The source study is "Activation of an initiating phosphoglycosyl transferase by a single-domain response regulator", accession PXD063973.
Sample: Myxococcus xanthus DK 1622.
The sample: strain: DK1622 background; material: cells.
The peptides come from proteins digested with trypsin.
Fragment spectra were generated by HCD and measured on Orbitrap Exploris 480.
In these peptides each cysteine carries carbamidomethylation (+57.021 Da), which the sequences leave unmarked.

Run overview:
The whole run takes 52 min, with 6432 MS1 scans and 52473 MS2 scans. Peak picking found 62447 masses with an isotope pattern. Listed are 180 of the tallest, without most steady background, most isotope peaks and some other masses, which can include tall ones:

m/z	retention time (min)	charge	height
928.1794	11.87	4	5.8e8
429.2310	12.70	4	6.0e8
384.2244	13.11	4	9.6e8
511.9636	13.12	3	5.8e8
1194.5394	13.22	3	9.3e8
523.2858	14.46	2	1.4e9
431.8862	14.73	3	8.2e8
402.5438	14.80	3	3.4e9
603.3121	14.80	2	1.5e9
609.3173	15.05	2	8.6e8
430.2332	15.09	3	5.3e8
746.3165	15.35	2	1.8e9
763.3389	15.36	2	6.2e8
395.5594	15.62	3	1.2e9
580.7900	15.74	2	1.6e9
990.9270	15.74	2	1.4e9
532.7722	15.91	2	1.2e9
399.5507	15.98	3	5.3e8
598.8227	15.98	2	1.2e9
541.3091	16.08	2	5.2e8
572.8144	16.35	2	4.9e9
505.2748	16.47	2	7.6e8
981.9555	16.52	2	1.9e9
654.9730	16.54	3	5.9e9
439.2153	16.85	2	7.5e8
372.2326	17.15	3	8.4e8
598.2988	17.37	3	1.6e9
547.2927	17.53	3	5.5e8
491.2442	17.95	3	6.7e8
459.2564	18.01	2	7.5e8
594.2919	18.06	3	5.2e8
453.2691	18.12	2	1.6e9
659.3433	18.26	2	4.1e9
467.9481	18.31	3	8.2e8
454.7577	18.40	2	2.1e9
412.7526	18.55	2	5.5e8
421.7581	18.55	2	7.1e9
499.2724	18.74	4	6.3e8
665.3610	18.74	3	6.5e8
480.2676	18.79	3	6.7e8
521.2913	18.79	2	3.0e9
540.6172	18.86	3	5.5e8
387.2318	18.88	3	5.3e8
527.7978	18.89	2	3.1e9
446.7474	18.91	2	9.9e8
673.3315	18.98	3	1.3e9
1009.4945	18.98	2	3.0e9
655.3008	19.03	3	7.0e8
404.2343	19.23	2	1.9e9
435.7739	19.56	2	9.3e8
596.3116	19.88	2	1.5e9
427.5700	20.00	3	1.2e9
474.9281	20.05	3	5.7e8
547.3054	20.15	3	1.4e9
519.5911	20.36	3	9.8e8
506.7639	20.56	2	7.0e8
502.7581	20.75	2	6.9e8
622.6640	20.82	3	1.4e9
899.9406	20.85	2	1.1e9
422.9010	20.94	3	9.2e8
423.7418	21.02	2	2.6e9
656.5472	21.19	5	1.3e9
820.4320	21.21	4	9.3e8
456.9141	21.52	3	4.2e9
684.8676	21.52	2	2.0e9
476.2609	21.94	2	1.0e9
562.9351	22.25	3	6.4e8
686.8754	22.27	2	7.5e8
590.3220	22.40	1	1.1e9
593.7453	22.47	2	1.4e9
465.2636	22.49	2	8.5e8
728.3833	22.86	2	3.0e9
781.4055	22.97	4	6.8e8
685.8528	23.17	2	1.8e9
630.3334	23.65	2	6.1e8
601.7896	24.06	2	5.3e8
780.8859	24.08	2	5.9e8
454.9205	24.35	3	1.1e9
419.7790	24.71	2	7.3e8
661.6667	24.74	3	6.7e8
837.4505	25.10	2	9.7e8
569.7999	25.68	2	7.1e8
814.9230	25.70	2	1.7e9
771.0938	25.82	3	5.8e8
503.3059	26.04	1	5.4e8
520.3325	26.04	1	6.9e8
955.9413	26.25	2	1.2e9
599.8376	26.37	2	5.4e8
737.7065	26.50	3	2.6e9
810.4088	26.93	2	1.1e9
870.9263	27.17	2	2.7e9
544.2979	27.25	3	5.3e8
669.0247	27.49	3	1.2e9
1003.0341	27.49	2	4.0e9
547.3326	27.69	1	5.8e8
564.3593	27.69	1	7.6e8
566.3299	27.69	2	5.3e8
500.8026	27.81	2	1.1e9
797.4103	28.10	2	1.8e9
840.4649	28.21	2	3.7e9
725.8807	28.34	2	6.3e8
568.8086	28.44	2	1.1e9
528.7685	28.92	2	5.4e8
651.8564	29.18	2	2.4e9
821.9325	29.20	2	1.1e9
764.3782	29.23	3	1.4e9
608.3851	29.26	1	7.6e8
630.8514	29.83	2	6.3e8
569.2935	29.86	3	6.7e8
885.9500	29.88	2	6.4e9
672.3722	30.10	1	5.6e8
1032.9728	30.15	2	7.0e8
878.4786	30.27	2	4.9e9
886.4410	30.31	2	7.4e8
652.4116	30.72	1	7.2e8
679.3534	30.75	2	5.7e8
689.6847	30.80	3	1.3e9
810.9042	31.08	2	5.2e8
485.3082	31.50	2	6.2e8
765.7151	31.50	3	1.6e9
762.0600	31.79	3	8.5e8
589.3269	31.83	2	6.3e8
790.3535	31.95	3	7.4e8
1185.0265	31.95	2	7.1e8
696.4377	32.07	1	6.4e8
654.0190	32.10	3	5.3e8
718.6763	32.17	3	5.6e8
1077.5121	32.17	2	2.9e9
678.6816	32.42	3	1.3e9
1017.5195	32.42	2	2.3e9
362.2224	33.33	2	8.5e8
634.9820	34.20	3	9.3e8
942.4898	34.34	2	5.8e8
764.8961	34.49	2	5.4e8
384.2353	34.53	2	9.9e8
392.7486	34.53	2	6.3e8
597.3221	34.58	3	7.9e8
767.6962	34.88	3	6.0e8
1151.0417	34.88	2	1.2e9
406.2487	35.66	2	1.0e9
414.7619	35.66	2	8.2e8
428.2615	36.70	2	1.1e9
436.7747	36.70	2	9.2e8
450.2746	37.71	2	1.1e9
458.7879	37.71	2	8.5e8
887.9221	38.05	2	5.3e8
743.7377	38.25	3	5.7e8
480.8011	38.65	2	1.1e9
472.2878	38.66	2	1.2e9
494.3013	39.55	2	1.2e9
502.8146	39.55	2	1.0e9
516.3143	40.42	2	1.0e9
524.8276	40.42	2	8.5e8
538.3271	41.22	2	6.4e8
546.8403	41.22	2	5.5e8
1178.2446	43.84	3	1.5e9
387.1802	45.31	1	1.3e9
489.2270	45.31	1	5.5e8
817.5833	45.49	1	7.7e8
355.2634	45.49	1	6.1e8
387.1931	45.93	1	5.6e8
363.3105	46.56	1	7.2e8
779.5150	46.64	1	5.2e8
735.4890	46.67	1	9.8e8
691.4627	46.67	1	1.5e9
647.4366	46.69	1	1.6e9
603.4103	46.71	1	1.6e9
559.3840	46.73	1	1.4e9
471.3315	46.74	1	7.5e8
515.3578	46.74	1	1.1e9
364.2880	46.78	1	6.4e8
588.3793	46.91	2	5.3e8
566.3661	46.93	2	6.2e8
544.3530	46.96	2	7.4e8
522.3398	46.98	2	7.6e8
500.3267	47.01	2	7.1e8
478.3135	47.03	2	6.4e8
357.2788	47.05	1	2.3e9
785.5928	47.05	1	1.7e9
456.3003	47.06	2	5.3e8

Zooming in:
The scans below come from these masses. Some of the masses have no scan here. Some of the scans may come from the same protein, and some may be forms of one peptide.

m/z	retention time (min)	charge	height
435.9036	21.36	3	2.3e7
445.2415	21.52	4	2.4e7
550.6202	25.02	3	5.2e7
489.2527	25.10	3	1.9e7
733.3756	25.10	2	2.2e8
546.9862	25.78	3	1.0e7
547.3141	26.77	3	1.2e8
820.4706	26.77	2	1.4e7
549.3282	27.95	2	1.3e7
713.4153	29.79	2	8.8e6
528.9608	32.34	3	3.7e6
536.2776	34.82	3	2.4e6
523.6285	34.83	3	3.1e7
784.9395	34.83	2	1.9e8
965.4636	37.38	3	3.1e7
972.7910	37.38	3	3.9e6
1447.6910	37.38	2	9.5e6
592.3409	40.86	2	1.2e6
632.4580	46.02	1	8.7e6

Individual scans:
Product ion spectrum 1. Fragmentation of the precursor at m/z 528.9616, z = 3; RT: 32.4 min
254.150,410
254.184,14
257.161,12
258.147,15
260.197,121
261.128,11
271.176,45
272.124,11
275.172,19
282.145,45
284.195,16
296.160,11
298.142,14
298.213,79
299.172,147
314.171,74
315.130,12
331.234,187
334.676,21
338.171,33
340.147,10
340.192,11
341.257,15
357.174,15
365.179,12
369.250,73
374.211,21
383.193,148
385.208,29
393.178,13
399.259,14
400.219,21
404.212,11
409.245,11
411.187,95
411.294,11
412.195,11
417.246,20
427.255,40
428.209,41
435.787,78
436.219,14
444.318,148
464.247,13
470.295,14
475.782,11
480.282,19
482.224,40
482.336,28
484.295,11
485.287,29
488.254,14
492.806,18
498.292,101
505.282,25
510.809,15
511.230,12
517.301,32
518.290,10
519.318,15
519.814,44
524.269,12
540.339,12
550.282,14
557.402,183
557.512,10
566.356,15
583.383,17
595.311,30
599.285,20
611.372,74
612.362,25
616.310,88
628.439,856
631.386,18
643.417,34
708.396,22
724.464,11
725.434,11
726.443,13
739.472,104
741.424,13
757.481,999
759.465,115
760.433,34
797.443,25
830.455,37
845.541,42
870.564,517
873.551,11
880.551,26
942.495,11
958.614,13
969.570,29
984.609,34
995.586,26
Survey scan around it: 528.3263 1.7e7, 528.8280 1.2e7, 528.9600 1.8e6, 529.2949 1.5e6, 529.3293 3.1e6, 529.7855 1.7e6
Interpretation: M[Oxidation]ILNQPLEILEQK - probable, 90%
From: Small ribosomal subunit protein uS9 (rpsI, Q1DAU4)
Interpreted peaks: b5 (616.31) | y4 (517.30) | y8 2+ (485.29) | y8 (969.57) | y5-H2O (612.36) | b3 (374.21) | b5-NH3 (599.29) | y2 (275.17) | y2-NH3 (258.15) | b4 (488.25) | y6-H2O (741.42) | y2-H2O (257.16) | y3 (404.21) | b2 (261.13)
Probably mixed in: ANIEALLALK, 2+, precursor 528.33. Ions: y2 (260.20) | b3 (299.17) | y3 (331.23) | y4 (444.32) | y5 (557.40) | y6 (628.44) | y7 (757.48) | y8 (870.56) | y9 (984.61)

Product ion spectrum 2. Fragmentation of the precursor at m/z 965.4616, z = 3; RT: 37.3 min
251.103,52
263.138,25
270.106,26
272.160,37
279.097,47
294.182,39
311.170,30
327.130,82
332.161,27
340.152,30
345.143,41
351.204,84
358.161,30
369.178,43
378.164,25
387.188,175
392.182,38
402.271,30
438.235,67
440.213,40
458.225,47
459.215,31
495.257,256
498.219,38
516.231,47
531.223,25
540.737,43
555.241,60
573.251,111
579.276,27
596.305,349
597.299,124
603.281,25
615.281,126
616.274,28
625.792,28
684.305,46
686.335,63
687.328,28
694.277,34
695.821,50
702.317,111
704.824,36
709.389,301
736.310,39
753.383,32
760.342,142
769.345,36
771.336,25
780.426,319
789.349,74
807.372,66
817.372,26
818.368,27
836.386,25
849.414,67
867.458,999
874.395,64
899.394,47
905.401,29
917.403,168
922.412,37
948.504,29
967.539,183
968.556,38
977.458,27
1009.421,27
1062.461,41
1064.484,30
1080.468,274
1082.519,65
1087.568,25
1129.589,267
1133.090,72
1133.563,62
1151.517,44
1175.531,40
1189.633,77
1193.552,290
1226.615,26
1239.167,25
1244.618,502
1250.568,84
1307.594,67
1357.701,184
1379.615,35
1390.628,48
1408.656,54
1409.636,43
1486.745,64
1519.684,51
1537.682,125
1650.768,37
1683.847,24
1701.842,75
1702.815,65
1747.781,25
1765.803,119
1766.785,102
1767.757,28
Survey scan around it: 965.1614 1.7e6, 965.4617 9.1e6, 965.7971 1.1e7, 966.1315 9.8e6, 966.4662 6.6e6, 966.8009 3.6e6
Interpretation: IASDPMSSQYLGGTEIDYVSAITGSGFK - confident, 99%
From: Iron-sulfur cluster assembly accessory protein (HNV28_07690, A0A7Y4MPT8)
Interpreted peaks: y9 (867.46) | y12 (1244.62) | y6 (596.31) | y8 (780.43) | y7 (709.39) | b11 (1193.55) | b10 (1080.47) | y11 (1129.59) | y5 (495.26) | y13 (1357.70) | b4 (387.19) | b9 (917.40) | b6 (615.28) | b15 (1537.68) | b17 (1765.80) | b7 (702.32) | b12 (1250.57) | y3 (351.20) | y17 (1701.84) | b8 (789.35) | y4 (438.24) | b13 (1307.59) | y14 (1486.75) | b14 (1408.66) | DY-CO internal (251.10) | b15-H2O (1519.68) | b14-H2O (1390.63) | DY internal (279.10) | b9-H2O (899.39) | b7-H2O (684.31) | b4-H2O (369.18) | GGTE internal (345.14) | b10-H2O (1062.46) | b11-H2O (1175.53) | y2 (294.18) | IDY internal (392.18) | b16 (1650.77) | b3 (272.16) | EID-H2O internal (340.15) | EID internal (358.16) | y6-NH3 (579.28) | y12-H2O (1226.62) | DYV internal (378.16) | YV internal (263.14) | b8-H2O (771.34) | PMSSQ internal (531.22) | b17-H2O (1747.78)

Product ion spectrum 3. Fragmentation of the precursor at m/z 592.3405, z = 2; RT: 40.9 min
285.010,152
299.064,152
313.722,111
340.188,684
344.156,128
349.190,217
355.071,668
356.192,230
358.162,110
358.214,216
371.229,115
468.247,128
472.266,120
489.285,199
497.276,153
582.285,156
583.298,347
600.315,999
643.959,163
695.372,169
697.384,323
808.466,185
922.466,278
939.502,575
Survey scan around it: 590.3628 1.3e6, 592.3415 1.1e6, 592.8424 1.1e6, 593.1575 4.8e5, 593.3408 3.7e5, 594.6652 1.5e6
Interpretation: MILNQPLEIL - confident, 98%
From: Small ribosomal subunit protein uS9 (rpsI, Q1DAU4)
Interpreted peaks: b5 (600.32) | PLE internal (340.19) | b8 (939.50) | b5-NH3 (583.30) | b6 (697.38) | b8-NH3 (922.47) | b3 (358.21) | y7-H2O (808.47) | QPLE internal (468.25) | b4 (472.27)

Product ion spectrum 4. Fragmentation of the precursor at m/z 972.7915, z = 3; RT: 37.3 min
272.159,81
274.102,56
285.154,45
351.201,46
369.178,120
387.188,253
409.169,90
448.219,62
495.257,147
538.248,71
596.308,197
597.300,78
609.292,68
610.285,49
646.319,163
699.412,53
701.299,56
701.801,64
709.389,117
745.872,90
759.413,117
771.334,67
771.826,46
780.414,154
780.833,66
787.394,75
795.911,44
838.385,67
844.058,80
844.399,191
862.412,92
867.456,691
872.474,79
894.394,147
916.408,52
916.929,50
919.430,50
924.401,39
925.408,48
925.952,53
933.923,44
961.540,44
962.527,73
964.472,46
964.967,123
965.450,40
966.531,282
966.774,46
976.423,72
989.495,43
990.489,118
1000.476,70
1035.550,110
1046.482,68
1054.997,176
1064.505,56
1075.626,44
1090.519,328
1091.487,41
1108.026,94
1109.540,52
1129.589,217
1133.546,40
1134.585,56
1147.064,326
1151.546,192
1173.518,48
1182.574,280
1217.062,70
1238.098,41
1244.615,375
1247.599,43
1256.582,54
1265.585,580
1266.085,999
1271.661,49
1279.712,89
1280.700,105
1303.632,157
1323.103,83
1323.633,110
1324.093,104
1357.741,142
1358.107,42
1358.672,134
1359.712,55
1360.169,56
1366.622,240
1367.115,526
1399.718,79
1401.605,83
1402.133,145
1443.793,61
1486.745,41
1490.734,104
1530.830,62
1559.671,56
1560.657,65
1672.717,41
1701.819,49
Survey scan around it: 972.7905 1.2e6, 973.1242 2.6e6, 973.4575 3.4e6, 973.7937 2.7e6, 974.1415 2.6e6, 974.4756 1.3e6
Against scan 2, the neutral mass is about 21.99 Da heavier. Recurring here: that scan's y3, y5, y6, y7, y8, y9, y11 and y12. Moved by the same mass: that scan's b15 to 1559.67.
Interpretation: IASDPMSSQYLGGTEIDYVSAITGSGFK + a sodium ion in place of a proton (+21.982 Da) (site open) - probable, 90%
From: Iron-sulfur cluster assembly accessory protein (HNV28_07690, A0A7Y4MPT8)
Interpreted peaks: y24 2+ M+1 (1266.09) | y9 (867.46) | y24 2+ (1265.59) | y26 2+ M+1 (1367.12) | y12 (1244.62) | y10 (966.53) | b4 (387.19) | y26 2+ (1366.62) | y11 (1129.59) | y6 (596.31) | y22 2+ (1151.55) | y8 (780.41) | y5 (495.26) | y27 2+ (1402.13) | b4-H2O (369.18) | y7 (709.39) | y14-H2O (1490.73) | y21 2+ (1108.03) | y17 2+ (862.41) | y14-H2O 2+ (745.87) | y25 2+ (1323.10) | b3 (272.16) | y19 2+ (1000.48) | y23 2+ (1217.06) | b8-H2O (771.33) | b15 (1559.67) | y20 2+ (1064.51) | ASD internal (274.10) | y24-H2O 2+ (1256.58) | y3 (351.20) | precursor-H2O 3+ (966.77) | y26-NH3 2+ (1358.11) | b16 (1672.72)

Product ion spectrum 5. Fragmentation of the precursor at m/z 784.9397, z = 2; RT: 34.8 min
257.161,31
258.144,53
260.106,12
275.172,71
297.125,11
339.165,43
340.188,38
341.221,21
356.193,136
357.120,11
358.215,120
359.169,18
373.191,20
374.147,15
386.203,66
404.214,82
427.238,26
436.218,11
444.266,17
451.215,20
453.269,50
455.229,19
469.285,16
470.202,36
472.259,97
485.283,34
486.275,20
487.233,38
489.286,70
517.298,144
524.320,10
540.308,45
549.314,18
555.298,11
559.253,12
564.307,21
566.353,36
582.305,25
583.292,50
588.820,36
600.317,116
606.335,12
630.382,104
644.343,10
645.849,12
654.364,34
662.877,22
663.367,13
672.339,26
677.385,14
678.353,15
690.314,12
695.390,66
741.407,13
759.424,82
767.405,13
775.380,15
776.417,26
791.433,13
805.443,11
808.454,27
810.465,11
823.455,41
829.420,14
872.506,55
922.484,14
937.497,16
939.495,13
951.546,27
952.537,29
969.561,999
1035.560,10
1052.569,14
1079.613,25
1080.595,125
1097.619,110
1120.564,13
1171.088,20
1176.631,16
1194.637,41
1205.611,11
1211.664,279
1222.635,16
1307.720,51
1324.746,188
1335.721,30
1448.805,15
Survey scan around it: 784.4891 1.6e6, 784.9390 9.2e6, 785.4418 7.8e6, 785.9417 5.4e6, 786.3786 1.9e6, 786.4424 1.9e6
Against scan 1, the neutral mass is about 16.00 Da lighter. Shared peaks include that scan's y2, y3, y4, y8 and y8 2+. Moved by the same mass: that scan's b3 to 358.22, b4 to 472.26, b5 to 600.32.
Interpretation: MILNQPLEILEQK - confident, 99%
From: Small ribosomal subunit protein uS9 (rpsI, Q1DAU4)
Interpreted peaks: y8 (969.56) | y10 (1211.66) | y11 (1324.75) | y4 (517.30) | LNQ internal (356.19) | y9-NH3 (1080.60) | b3 (358.22) | b5 (600.32) | y9 (1097.62) | y5 (630.38) | b4 (472.26) | y6 (759.42) | y3 (404.21) | y2 (275.17) | y3-H2O (386.20) | y7 (872.51) | y2-NH3 (258.14) | y11-NH3 (1307.72) | b5-NH3 (583.29) | PLEI internal (453.27) | y9-H2O 2+ (540.31) | y10-NH3 (1194.64) | PLE internal (340.19) | PLEIL internal (566.35) | y8 2+ (485.28) | y11-NH3 2+ (654.36) | y2-H2O (257.16) | y8-NH3 (952.54) | y8-H2O (951.55) | y9-H2O (1079.61) | b5-H2O (582.31) | y11 2+ (662.88) | b4-NH3 (455.23) | y9 2+ (549.31) | a4 (444.27) | b8 (939.50) | y6-H2O (741.41) | y10 2+ (606.34) | b9-NH3 (1035.56)

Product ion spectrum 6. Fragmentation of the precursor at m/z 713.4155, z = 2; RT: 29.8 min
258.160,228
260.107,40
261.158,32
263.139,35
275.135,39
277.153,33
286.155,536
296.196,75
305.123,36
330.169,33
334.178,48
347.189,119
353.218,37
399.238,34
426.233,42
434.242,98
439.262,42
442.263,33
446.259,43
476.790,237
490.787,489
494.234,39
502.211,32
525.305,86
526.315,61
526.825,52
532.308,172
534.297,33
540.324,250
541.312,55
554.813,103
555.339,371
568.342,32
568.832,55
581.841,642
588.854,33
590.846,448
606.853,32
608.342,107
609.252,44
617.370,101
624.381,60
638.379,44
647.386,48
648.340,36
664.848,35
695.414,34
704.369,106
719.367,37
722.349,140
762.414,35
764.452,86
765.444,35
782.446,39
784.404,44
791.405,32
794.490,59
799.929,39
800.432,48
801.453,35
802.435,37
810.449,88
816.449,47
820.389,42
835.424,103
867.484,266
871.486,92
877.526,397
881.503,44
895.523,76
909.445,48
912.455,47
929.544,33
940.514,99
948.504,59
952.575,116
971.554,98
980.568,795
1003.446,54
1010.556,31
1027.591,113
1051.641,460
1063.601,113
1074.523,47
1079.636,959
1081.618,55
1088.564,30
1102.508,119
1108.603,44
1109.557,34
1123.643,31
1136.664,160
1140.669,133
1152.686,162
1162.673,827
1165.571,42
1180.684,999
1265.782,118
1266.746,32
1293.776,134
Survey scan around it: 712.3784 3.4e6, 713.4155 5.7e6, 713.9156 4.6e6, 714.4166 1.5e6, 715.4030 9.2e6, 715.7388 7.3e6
Interpretation: VWIRPGTGLVTIN - confident, 99%
From: Small ribosomal subunit protein uS9 (rpsI, Q1DAU4)
Interpreted peaks: b11 (1180.68) | b10 (1079.64) | b11-H2O (1162.67) | b9 (980.57) | b11-H2O 2+ (581.84) | b2 (286.16) | b9 2+ (490.79) | a10 (1051.64) | b11 2+ (590.85) | b4 (555.34) | b8 (867.48) | b10 2+ (540.32) | a2 (258.16) | a11 (1152.69) | b12 (1293.78) | y11 (1140.67) | y3 (347.19) | a9 (952.58) | y10 (1027.59) | b8 2+ (434.24) | y9 (871.49) | PGTGLV internal (525.31) | b12 2+ (647.39) | b12-H2O 2+ (638.38) | y4 (446.26) | PGTGL internal (426.23) | b3 (399.24) | y3-NH3 (330.17) | y11-NH3 (1123.64) | y10-NH3 (1010.56)

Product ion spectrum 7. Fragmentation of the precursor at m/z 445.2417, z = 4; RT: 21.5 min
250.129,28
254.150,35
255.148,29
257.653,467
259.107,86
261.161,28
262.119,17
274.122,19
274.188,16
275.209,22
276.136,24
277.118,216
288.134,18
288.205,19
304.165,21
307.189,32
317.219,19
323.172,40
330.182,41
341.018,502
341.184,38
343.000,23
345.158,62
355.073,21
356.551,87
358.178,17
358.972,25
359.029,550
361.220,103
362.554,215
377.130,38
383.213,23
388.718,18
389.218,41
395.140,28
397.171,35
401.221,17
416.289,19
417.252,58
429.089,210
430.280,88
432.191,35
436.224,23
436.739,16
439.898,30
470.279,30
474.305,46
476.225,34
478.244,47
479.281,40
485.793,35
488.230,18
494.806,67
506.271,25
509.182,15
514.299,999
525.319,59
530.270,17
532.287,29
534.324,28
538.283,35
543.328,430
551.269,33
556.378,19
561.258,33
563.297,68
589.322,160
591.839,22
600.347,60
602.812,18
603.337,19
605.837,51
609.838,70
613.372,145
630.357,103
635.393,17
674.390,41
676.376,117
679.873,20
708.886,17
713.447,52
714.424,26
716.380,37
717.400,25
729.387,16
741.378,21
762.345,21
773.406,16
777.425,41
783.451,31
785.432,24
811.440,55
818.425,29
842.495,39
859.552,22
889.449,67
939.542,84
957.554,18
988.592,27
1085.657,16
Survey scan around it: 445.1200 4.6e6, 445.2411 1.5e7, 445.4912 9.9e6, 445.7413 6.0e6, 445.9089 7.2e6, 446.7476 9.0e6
Interpretation: ALCSFNPEFRPALKK - confident, 99%
From: Small ribosomal subunit protein uS9 (rpsI, Q1DAU4)
Interpreted peaks: y9 2+ (543.33) | y9 3+ (362.55) | y7 2+ (430.28) | y8 2+ (494.81) | b3 (345.16) | y10 2+ (600.35) | y8-H2O 2+ (485.79) | b4 (432.19) | b5-H2O (561.26) | y9-H2O 2+ (534.32) | y8 (988.59) | y12 2+ (717.40) | y2 (275.21) | y7 (859.55) | y10-NH3 2+ (591.84) | y5 (556.38) | y12-NH3 2+ (708.89) | y9 (1085.66)

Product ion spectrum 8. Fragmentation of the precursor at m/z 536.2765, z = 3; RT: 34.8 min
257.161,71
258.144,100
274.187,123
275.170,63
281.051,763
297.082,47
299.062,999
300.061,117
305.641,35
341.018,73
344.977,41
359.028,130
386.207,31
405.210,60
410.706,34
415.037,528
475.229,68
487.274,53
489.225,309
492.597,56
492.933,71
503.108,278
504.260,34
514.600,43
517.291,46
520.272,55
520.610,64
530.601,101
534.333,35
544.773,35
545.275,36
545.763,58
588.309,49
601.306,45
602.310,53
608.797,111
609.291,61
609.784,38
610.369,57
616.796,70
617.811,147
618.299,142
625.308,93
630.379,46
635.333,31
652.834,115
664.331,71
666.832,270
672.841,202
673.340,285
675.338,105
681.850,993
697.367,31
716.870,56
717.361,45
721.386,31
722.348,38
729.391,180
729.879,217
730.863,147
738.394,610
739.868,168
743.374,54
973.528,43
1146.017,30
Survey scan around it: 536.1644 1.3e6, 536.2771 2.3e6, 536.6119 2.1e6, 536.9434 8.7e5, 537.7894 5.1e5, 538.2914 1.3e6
Relative to scan 5, this peptide measures about 37.94 Da heavier. Recurring here: scan 5's y2, y4 and y5. Shifted by that mass, divided by the ion's charge: that scan's y8 2+ to 504.26, y10 2+ to 625.31, y11 2+ to 681.85.
Interpretation: MILNQPLEILEQK with a calcium ion in place of two protons (+37.947 Da) (unlocalised) - probable, 90%
From: Small ribosomal subunit protein uS9 (rpsI, Q1DAU4)
Interpreted peaks: y11 2+ (681.85) | y12 2+ (738.39) | y11-NH3 2+ (673.34) | y12-NH3 2+ (729.88) | y11-H2O 2+ (672.84) | y12-H2O 2+ (729.39) | precursor-NH3 3+ (530.60) | y2-NH3 (258.14) | y10 2+ (625.31) | y2-H2O (257.16) | y12 3+ M+1 (492.93) | y10-NH3 2+ (616.80) | y2 (275.17) | y12 3+ (492.60) | y4 (517.29) | y5 (630.38) | y8 2+ (504.26) | b6 (697.37) | y3-H2O (386.21)

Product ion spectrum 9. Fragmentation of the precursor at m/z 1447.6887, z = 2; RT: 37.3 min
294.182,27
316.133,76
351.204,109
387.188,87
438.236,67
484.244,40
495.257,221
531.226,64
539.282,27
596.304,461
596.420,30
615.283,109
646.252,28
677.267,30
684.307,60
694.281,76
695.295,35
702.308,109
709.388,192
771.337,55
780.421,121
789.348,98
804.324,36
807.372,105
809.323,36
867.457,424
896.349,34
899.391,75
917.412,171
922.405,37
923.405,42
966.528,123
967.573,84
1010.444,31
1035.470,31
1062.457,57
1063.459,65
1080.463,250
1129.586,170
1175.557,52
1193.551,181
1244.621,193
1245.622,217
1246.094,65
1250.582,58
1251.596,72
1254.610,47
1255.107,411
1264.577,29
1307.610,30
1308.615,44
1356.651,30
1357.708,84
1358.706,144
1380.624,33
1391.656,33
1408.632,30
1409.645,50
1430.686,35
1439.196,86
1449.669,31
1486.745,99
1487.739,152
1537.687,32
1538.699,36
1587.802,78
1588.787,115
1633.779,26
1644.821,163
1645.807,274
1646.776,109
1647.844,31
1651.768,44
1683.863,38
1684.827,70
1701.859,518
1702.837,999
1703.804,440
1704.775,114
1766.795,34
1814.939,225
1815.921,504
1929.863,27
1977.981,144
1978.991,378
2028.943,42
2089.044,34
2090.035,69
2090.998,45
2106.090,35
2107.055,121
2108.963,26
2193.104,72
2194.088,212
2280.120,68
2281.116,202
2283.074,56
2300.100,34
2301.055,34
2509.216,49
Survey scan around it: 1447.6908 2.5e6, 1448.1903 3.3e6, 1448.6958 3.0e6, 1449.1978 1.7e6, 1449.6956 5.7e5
Same neutral mass as scan 2, at another charge and at about the same time. The peaks in common include that scan's y7, y8, y9, y11, y12, y13, y14 and y17.
Interpretation: IASDPMSSQYLGGTEIDYVSAITGSGFK - confident, 99%
From: Iron-sulfur cluster assembly accessory protein (HNV28_07690, A0A7Y4MPT8)
Interpreted peaks: y17 (1701.86) | y6 (596.30) | y9 (867.46) | b10 (1080.46) | y18 (1814.94) | y5 (495.26) | y12 M+1 (1245.62) | y12 (1244.62) | y7 (709.39) | b11 (1193.55) | b9 (917.41) | y11 (1129.59) | y16 (1644.82) | y14 M+1 (1487.74) | y19 (1977.98) | y10 (966.53) | y8 (780.42) | y3 (351.20) | b6 (615.28) | b7 (702.31) | y14 (1486.75) | b8 (789.35) | b4 (387.19) | precursor-NH3 2+ (1439.20) | y13 (1357.71) | y15 (1587.80) | PMS internal (316.13) | b9-H2O (899.39) | b12 M+1 (1251.60) | y21 (2193.10) | y17-NH3 (1684.83) | y20-NH3 M+1 (2090.04) | y22 (2280.12) | y4 (438.24) | y24-NH3 2+ (1246.09) | b10-NH3 (1063.46) | PMSSQ internal (531.23) | b7-H2O (684.31) | b12 (1250.58) | b10-H2O (1062.46) | b8-H2O (771.34) | b11-H2O (1175.56) | b14 M+1 (1409.65) | y24 2+ (1254.61) | b13 M+1 (1308.62) | b5 (484.24) | b15 M+1 (1538.70) | y20-NH3 (2089.04) | b15 (1537.69) | b14 (1408.63) | b13 (1307.61) | y2 (294.18)

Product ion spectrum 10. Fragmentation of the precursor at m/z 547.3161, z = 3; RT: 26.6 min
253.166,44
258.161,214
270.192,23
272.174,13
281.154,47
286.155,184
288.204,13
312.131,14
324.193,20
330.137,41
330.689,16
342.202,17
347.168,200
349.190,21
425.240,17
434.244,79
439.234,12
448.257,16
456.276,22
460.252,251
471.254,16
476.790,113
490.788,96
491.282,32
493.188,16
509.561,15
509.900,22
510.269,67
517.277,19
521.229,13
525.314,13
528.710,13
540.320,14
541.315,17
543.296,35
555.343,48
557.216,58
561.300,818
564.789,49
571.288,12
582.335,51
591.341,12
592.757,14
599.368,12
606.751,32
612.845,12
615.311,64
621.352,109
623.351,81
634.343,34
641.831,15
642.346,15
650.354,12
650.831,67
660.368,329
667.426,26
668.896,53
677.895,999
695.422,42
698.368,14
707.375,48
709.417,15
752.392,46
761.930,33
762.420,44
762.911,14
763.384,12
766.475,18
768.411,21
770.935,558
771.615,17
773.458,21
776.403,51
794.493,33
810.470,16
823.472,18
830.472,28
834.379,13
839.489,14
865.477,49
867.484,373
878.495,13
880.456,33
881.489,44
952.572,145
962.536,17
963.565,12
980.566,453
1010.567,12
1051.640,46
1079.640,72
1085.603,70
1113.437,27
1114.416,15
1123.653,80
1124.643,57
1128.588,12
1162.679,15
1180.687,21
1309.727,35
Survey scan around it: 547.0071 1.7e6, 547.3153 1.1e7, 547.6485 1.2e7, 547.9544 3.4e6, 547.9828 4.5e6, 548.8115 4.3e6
Against scan 6, this peptide measures about 214.11 Da heavier. Recurring here: scan 6's b4, b8, b8 2+, b9, b9 2+, b10, b10 2+ and b11. Moved by the same mass: that scan's y3 to 561.30 (y5 here), y4 to 660.37 (y6 here), y9 to 1085.60 (y11 here).
Interpretation: VWIRPGTGLVTIN[Deamidated]GR - probable, 85%; alternatively something else - unlikely, 15%
From: Small ribosomal subunit protein uS9 (rpsI, Q1DAU4)
Interpreted peaks: y13 2+ (677.90) | y5 (561.30) | y14 2+ (770.94) | b9 (980.57) | b8 (867.48) | y6 (660.37) | y4 (460.25) | a2 (258.16) | y3 (347.17) | b2 (286.16) | a9 (952.57) | y12 2+ (621.35) | b9 2+ (490.79) | b8 2+ (434.24) | b10 (1079.64) | y11 (1085.60) | y13-H2O 2+ (668.90) | b11-NH3 2+ (582.34) | b4 (555.34) | y5 2+ (281.15) | a10 (1051.64) | y14-NH3 2+ (762.42) | y3-NH3 (330.14) | y11 2+ (543.30) | y14-H2O 2+ (761.93) | y8 (830.47) | IR internal (270.19) | b11 (1180.69) | y7 (773.46) | precursor-H2O 3+ (541.32) | b8-H2O 2+ (425.24) | b7 (810.47) | y6 2+ (330.69) | b6 (709.42) | b11-H2O (1162.68) | a8 (839.49) | b10 2+ (540.32) | y12-NH3 2+ (612.85)

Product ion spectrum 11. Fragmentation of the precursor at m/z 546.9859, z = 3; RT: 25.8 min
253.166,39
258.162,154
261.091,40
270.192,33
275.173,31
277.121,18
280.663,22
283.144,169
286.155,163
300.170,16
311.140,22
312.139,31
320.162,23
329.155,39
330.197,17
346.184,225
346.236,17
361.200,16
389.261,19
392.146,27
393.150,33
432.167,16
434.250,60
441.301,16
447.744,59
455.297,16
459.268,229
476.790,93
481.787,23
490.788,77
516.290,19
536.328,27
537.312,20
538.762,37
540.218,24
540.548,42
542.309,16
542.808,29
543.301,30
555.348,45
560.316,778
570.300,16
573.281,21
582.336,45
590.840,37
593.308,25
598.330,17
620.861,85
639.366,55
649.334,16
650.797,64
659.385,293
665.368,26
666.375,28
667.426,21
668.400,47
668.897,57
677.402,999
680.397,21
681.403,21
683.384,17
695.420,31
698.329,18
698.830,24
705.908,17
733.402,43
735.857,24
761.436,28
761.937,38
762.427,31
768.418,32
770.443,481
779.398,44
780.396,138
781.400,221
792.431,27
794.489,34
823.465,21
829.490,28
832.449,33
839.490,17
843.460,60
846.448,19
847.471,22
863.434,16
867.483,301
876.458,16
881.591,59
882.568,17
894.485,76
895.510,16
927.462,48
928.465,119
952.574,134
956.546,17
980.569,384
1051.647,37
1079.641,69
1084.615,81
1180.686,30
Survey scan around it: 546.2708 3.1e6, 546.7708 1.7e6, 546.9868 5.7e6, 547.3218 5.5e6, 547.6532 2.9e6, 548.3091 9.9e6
Relative to scan 10, the neutral mass is about 0.99 Da lighter. The peaks in common include that scan's b2, b8, b8 2+, b9, b9 2+, b10 and b11. Shifted by that mass, divided by the ion's charge: scan 10's y3 to 346.18, y4 to 459.27, y5 to 560.32, y5 2+ to 280.66, y6 to 659.39.
Interpretation: VWIRPGTGLVTINGR - confident, 99%
From: Small ribosomal subunit protein uS9 (rpsI, Q1DAU4)
Interpreted peaks: y13 2+ (677.40) | y5 (560.32) | y14 2+ (770.44) | b9 (980.57) | b8 (867.48) | y6 (659.39) | y4 (459.27) | y3 (346.18) | b2 (286.16) | a2 (258.16) | a9 (952.57) | y12 2+ (620.86) | y11 (1084.62) | b9 2+ (490.79) | b10 (1079.64) | b8 2+ (434.25) | y13-H2O 2+ M+1 (668.90) | y13-H2O 2+ (668.40) | b11-NH3 2+ (582.34) | y3-NH3 (329.16) | y14-H2O 2+ M+1 (761.94) | a10 (1051.65) | IR internal (270.19) | b11 (1180.69) | y11 2+ (542.81) | y14-H2O 2+ (761.44) | y8 (829.49) | b9-H2O 2+ (481.79) | y5 2+ (280.66) | y6 2+ (330.20) | a8 (839.49) | y5-H2O (542.31) | WI internal (300.17)

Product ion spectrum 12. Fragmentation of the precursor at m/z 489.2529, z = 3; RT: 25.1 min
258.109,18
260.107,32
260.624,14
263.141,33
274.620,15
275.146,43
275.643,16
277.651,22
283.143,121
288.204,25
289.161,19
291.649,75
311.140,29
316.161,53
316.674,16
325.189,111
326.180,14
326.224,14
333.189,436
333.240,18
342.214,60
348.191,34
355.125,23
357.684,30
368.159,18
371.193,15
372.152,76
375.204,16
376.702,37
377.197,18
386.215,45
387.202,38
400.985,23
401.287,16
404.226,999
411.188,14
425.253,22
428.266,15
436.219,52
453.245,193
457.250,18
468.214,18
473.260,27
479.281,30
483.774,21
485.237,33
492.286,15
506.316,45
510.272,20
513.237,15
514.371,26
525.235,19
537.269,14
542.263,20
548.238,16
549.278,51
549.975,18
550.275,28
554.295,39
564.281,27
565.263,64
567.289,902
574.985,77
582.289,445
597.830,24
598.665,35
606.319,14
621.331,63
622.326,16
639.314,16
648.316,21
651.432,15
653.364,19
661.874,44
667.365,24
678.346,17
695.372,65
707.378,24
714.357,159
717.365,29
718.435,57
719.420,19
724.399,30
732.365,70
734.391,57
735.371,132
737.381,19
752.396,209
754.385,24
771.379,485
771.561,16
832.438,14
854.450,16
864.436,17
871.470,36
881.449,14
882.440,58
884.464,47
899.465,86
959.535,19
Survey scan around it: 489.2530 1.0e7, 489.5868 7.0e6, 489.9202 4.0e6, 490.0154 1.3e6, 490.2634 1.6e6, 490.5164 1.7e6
Interpretation: PINQELGFYATGR - confident, 99%
From: Small ribosomal subunit protein uS9 (rpsI, Q1DAU4)
Interpreted peaks: y4 (404.23) | y5 (567.29) | y7 (771.38) | b5 (582.29) | y3 (333.19) | b7 (752.40) | b4 (453.25) | y6 (714.36) | b7-NH3 (735.37) | FY-CO internal (283.14) | b3 (325.19) | b8 (899.47) | NQE internal (372.15) | b6 (695.37) | b5-NH3 (565.26) | b8-NH3 (882.44) | b7-H2O (734.39) | y3-NH3 (316.16) | b4-NH3 (436.22) | y5-H2O (549.28) | y8 (884.46) | y4-H2O (386.22) | y5-H2O 2+ (275.15) | a5 (554.30) | y4-NH3 (387.20) | a8 (871.47) | INQE internal (485.24) | a7 (724.40) | y6 2+ (357.68) | FY internal (311.14) | b5-H2O (564.28) | a4 (425.25) | QE internal (258.11) | GFY internal (368.16) | b6-NH3 (678.35) | QEL internal (371.19) | b8-H2O (881.45)

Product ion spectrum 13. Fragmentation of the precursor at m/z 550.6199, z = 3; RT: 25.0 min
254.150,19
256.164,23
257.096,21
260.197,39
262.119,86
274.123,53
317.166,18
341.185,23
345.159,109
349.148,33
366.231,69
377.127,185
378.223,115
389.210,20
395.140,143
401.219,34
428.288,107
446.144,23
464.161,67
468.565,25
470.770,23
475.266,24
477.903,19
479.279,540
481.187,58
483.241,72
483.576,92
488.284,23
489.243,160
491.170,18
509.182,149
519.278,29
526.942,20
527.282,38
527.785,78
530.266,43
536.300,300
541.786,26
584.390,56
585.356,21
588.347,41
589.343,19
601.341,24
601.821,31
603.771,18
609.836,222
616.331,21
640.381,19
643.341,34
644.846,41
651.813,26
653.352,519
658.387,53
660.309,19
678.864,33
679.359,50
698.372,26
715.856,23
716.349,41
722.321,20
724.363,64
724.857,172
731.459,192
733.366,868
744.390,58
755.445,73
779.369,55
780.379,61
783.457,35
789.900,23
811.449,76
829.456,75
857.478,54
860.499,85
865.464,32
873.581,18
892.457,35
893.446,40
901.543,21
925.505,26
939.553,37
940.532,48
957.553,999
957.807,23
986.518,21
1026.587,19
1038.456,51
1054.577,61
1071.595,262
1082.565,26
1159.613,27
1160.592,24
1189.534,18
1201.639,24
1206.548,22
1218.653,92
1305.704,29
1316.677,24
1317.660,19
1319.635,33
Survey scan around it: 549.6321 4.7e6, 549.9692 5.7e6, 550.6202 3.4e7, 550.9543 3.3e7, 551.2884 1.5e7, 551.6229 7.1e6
Compared with scan 7, this peptide measures about 128.10 Da lighter. The peaks in common include scan 7's b3. Shifted by that mass, divided by the ion's charge: scan 7's y5 to 428.29 (y4 here), y7 to 731.46 (y6 here), y7 2+ to 366.23 (y6 2+ here), y8 to 860.50 (y7 here), y9 to 957.55 (y8 here).
Interpretation: ALCSFNPEFRPALK - confident, 99%
From: Small ribosomal subunit protein uS9 (rpsI, Q1DAU4)
Interpreted peaks: y8 (957.55) | y12 2+ (733.37) | y8 2+ (479.28) | y11 2+ (653.35) | y9 2+ (536.30) | y9 (1071.60) | y10 2+ (609.84) | y6 (731.46) | CSF-H2O internal (377.13) | y12-NH3 2+ (724.86) | y12 3+ (489.24) | CSFN internal (509.18) | CSF internal (395.14) | b3 (345.16) | y4 (428.29) | y10 (1218.65) | FN internal (262.12) | y7 (860.50) | y9-NH3 2+ (527.79) | y6 2+ (366.23) | y12-H2O 2+ (724.36) | y9-NH3 (1054.58) | y5 (584.39) | LC internal (274.12) | y8-NH3 (940.53) | y11-NH3 2+ (644.85) | y2 (260.20) | y8-H2O (939.55) | SFN internal (349.15) | b11 (1319.64) | y11 (1305.70) | y10-NH3 (1201.64) | y13 2+ (789.90) | y8-NH3 2+ (470.77) | y13 3+ (526.94) | b11 2+ (660.31) | a3 (317.17)

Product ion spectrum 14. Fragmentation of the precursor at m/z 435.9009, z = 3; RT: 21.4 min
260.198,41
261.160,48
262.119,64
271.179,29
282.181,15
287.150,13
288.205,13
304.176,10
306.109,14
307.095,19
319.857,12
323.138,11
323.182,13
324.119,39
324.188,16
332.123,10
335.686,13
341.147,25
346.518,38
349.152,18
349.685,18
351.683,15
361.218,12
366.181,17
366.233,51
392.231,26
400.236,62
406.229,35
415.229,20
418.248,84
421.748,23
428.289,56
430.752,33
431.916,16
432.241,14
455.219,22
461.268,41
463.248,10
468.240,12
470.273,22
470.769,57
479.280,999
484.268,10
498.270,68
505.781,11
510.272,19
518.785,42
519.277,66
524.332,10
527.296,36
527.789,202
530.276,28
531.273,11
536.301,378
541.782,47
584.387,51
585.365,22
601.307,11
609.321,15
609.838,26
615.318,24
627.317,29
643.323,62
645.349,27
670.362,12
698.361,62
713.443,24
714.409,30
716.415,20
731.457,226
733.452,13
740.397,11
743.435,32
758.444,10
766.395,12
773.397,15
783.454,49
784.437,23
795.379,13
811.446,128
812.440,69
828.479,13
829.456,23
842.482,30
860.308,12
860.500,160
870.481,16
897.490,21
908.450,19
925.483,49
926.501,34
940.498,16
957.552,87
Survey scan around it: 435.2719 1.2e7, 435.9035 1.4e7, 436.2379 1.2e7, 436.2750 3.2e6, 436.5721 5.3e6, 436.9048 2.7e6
Relative to scan 13, the neutral mass is about 344.16 Da lighter. Recurring here: that scan's y5, y6, y6 2+, y7, y8, y8 2+, y9 2+ and y10 2+.
Interpretation: SFNPEFRPALK - confident, 99%
From: Small ribosomal subunit protein uS9 (rpsI, Q1DAU4)
Interpreted peaks: y8 2+ (479.28) | y9 2+ (536.30) | y6 (731.46) | y9-NH3 2+ (527.79) | y7 (860.50) | y8 (957.55) | FN internal (262.12) | PEFRPA internal (698.36) | y8-NH3 2+ (470.77) | y4 (428.29) | y6 2+ (366.23) | y5 (584.39) | y2 (260.20) | y9-H2O 2+ (527.30) | y7 2+ (430.75) | y7-H2O (842.48) | PEFR internal (530.28) | y10 2+ (609.84) | NPE internal (341.15) | y7-H2O 2+ (421.75) | y8-H2O 2+ (470.27) | b3 (349.15) | PAL internal (282.18) | y8 3+ (319.86) | NPE-H2O internal (323.14) | b3-NH3 (332.12) | FR internal (304.18)

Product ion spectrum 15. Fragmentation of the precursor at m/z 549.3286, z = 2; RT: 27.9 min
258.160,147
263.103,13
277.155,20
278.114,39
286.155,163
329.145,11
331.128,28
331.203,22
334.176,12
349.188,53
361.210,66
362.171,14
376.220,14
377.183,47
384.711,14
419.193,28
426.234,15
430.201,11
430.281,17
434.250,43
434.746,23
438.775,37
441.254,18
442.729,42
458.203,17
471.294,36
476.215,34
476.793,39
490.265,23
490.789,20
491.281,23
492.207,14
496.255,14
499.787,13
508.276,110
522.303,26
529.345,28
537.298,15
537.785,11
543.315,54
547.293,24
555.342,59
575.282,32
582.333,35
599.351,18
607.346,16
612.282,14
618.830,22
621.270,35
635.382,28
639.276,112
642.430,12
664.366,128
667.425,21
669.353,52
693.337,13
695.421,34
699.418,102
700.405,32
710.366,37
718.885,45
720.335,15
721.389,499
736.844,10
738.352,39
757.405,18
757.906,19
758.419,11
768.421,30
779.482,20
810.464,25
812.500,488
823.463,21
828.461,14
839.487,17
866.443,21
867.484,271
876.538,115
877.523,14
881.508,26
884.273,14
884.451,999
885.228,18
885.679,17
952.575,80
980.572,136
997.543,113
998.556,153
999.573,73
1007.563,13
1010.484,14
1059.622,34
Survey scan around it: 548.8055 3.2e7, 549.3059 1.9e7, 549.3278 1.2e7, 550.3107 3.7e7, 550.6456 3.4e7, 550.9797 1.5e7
Relative to scan 6, the neutral mass is about 328.17 Da lighter. The peaks in common include scan 6's b2, b4, b8, b8 2+, b9 and b9 2+. Shifted by that mass: scan 6's y9 to 543.32 (y6 here), y10 to 699.42 (y7 here), y11 to 812.50 (y8 here).
Interpretation: VWIRPGTGLV - confident, 99%
From: Small ribosomal subunit protein uS9 (rpsI, Q1DAU4)
Interpreted peaks: y8 (812.50) | b8 (867.48) | b2 (286.16) | a2 (258.16) | b9 (980.57) | y7 (699.42) | a9 (952.58) | b4 (555.34) | y6 (543.32) | b8 2+ (434.25) | b7 (810.46) | y9-NH3 2+ (491.28) | b9 2+ (490.79) | a8 (839.49) | PGTGL internal (426.23)

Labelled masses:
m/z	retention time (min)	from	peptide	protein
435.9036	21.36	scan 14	SFNPEFRPALK	rpsI
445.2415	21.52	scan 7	ALCSFNPEFRPALKK	rpsI
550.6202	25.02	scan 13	ALCSFNPEFRPALK	rpsI
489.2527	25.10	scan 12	PINQELGFYATGR	rpsI
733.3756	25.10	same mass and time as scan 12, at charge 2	PINQELGFYATGR	rpsI
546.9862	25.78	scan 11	VWIRPGTGLVTINGR	rpsI
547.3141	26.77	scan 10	VWIRPGTGLVTIN[Deamidated]GR	rpsI
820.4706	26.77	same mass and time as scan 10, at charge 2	VWIRPGTGLVTIN[Deamidated]GR	rpsI
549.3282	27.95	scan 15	VWIRPGTGLV	rpsI
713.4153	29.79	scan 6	VWIRPGTGLVTIN	rpsI
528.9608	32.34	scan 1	M[Oxidation]ILNQPLEILEQK	rpsI
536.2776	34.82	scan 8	MILNQPLEILEQK and a calcium ion in place of two protons (+37.947 Da), position not fixed by the fragments	rpsI
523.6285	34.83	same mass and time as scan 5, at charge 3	MILNQPLEILEQK	rpsI
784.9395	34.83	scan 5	MILNQPLEILEQK	rpsI
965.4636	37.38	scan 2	IASDPMSSQYLGGTEIDYVSAITGSGFK	Iron-sulfur cluster assembly accessory protein (A0A7Y4MPT8)
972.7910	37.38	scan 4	IASDPMSSQYLGGTEIDYVSAITGSGFK with a sodium ion in place of a proton (+21.982 Da); the site is not settled	Iron-sulfur cluster assembly accessory protein (A0A7Y4MPT8)
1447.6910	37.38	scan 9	IASDPMSSQYLGGTEIDYVSAITGSGFK	Iron-sulfur cluster assembly accessory protein (A0A7Y4MPT8)
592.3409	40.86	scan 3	MILNQPLEIL	rpsI
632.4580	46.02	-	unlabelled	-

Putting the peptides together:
- Scans 1, 3, 5, 6, 7, 8, 10, 11, 12, 13, 14 and 15: 9 peptides of Small ribosomal subunit protein uS9 (rpsI, Q1DAU4). These scans cover residues 2-14, 22-36, 49-61 and 89-103 of its 133 residues.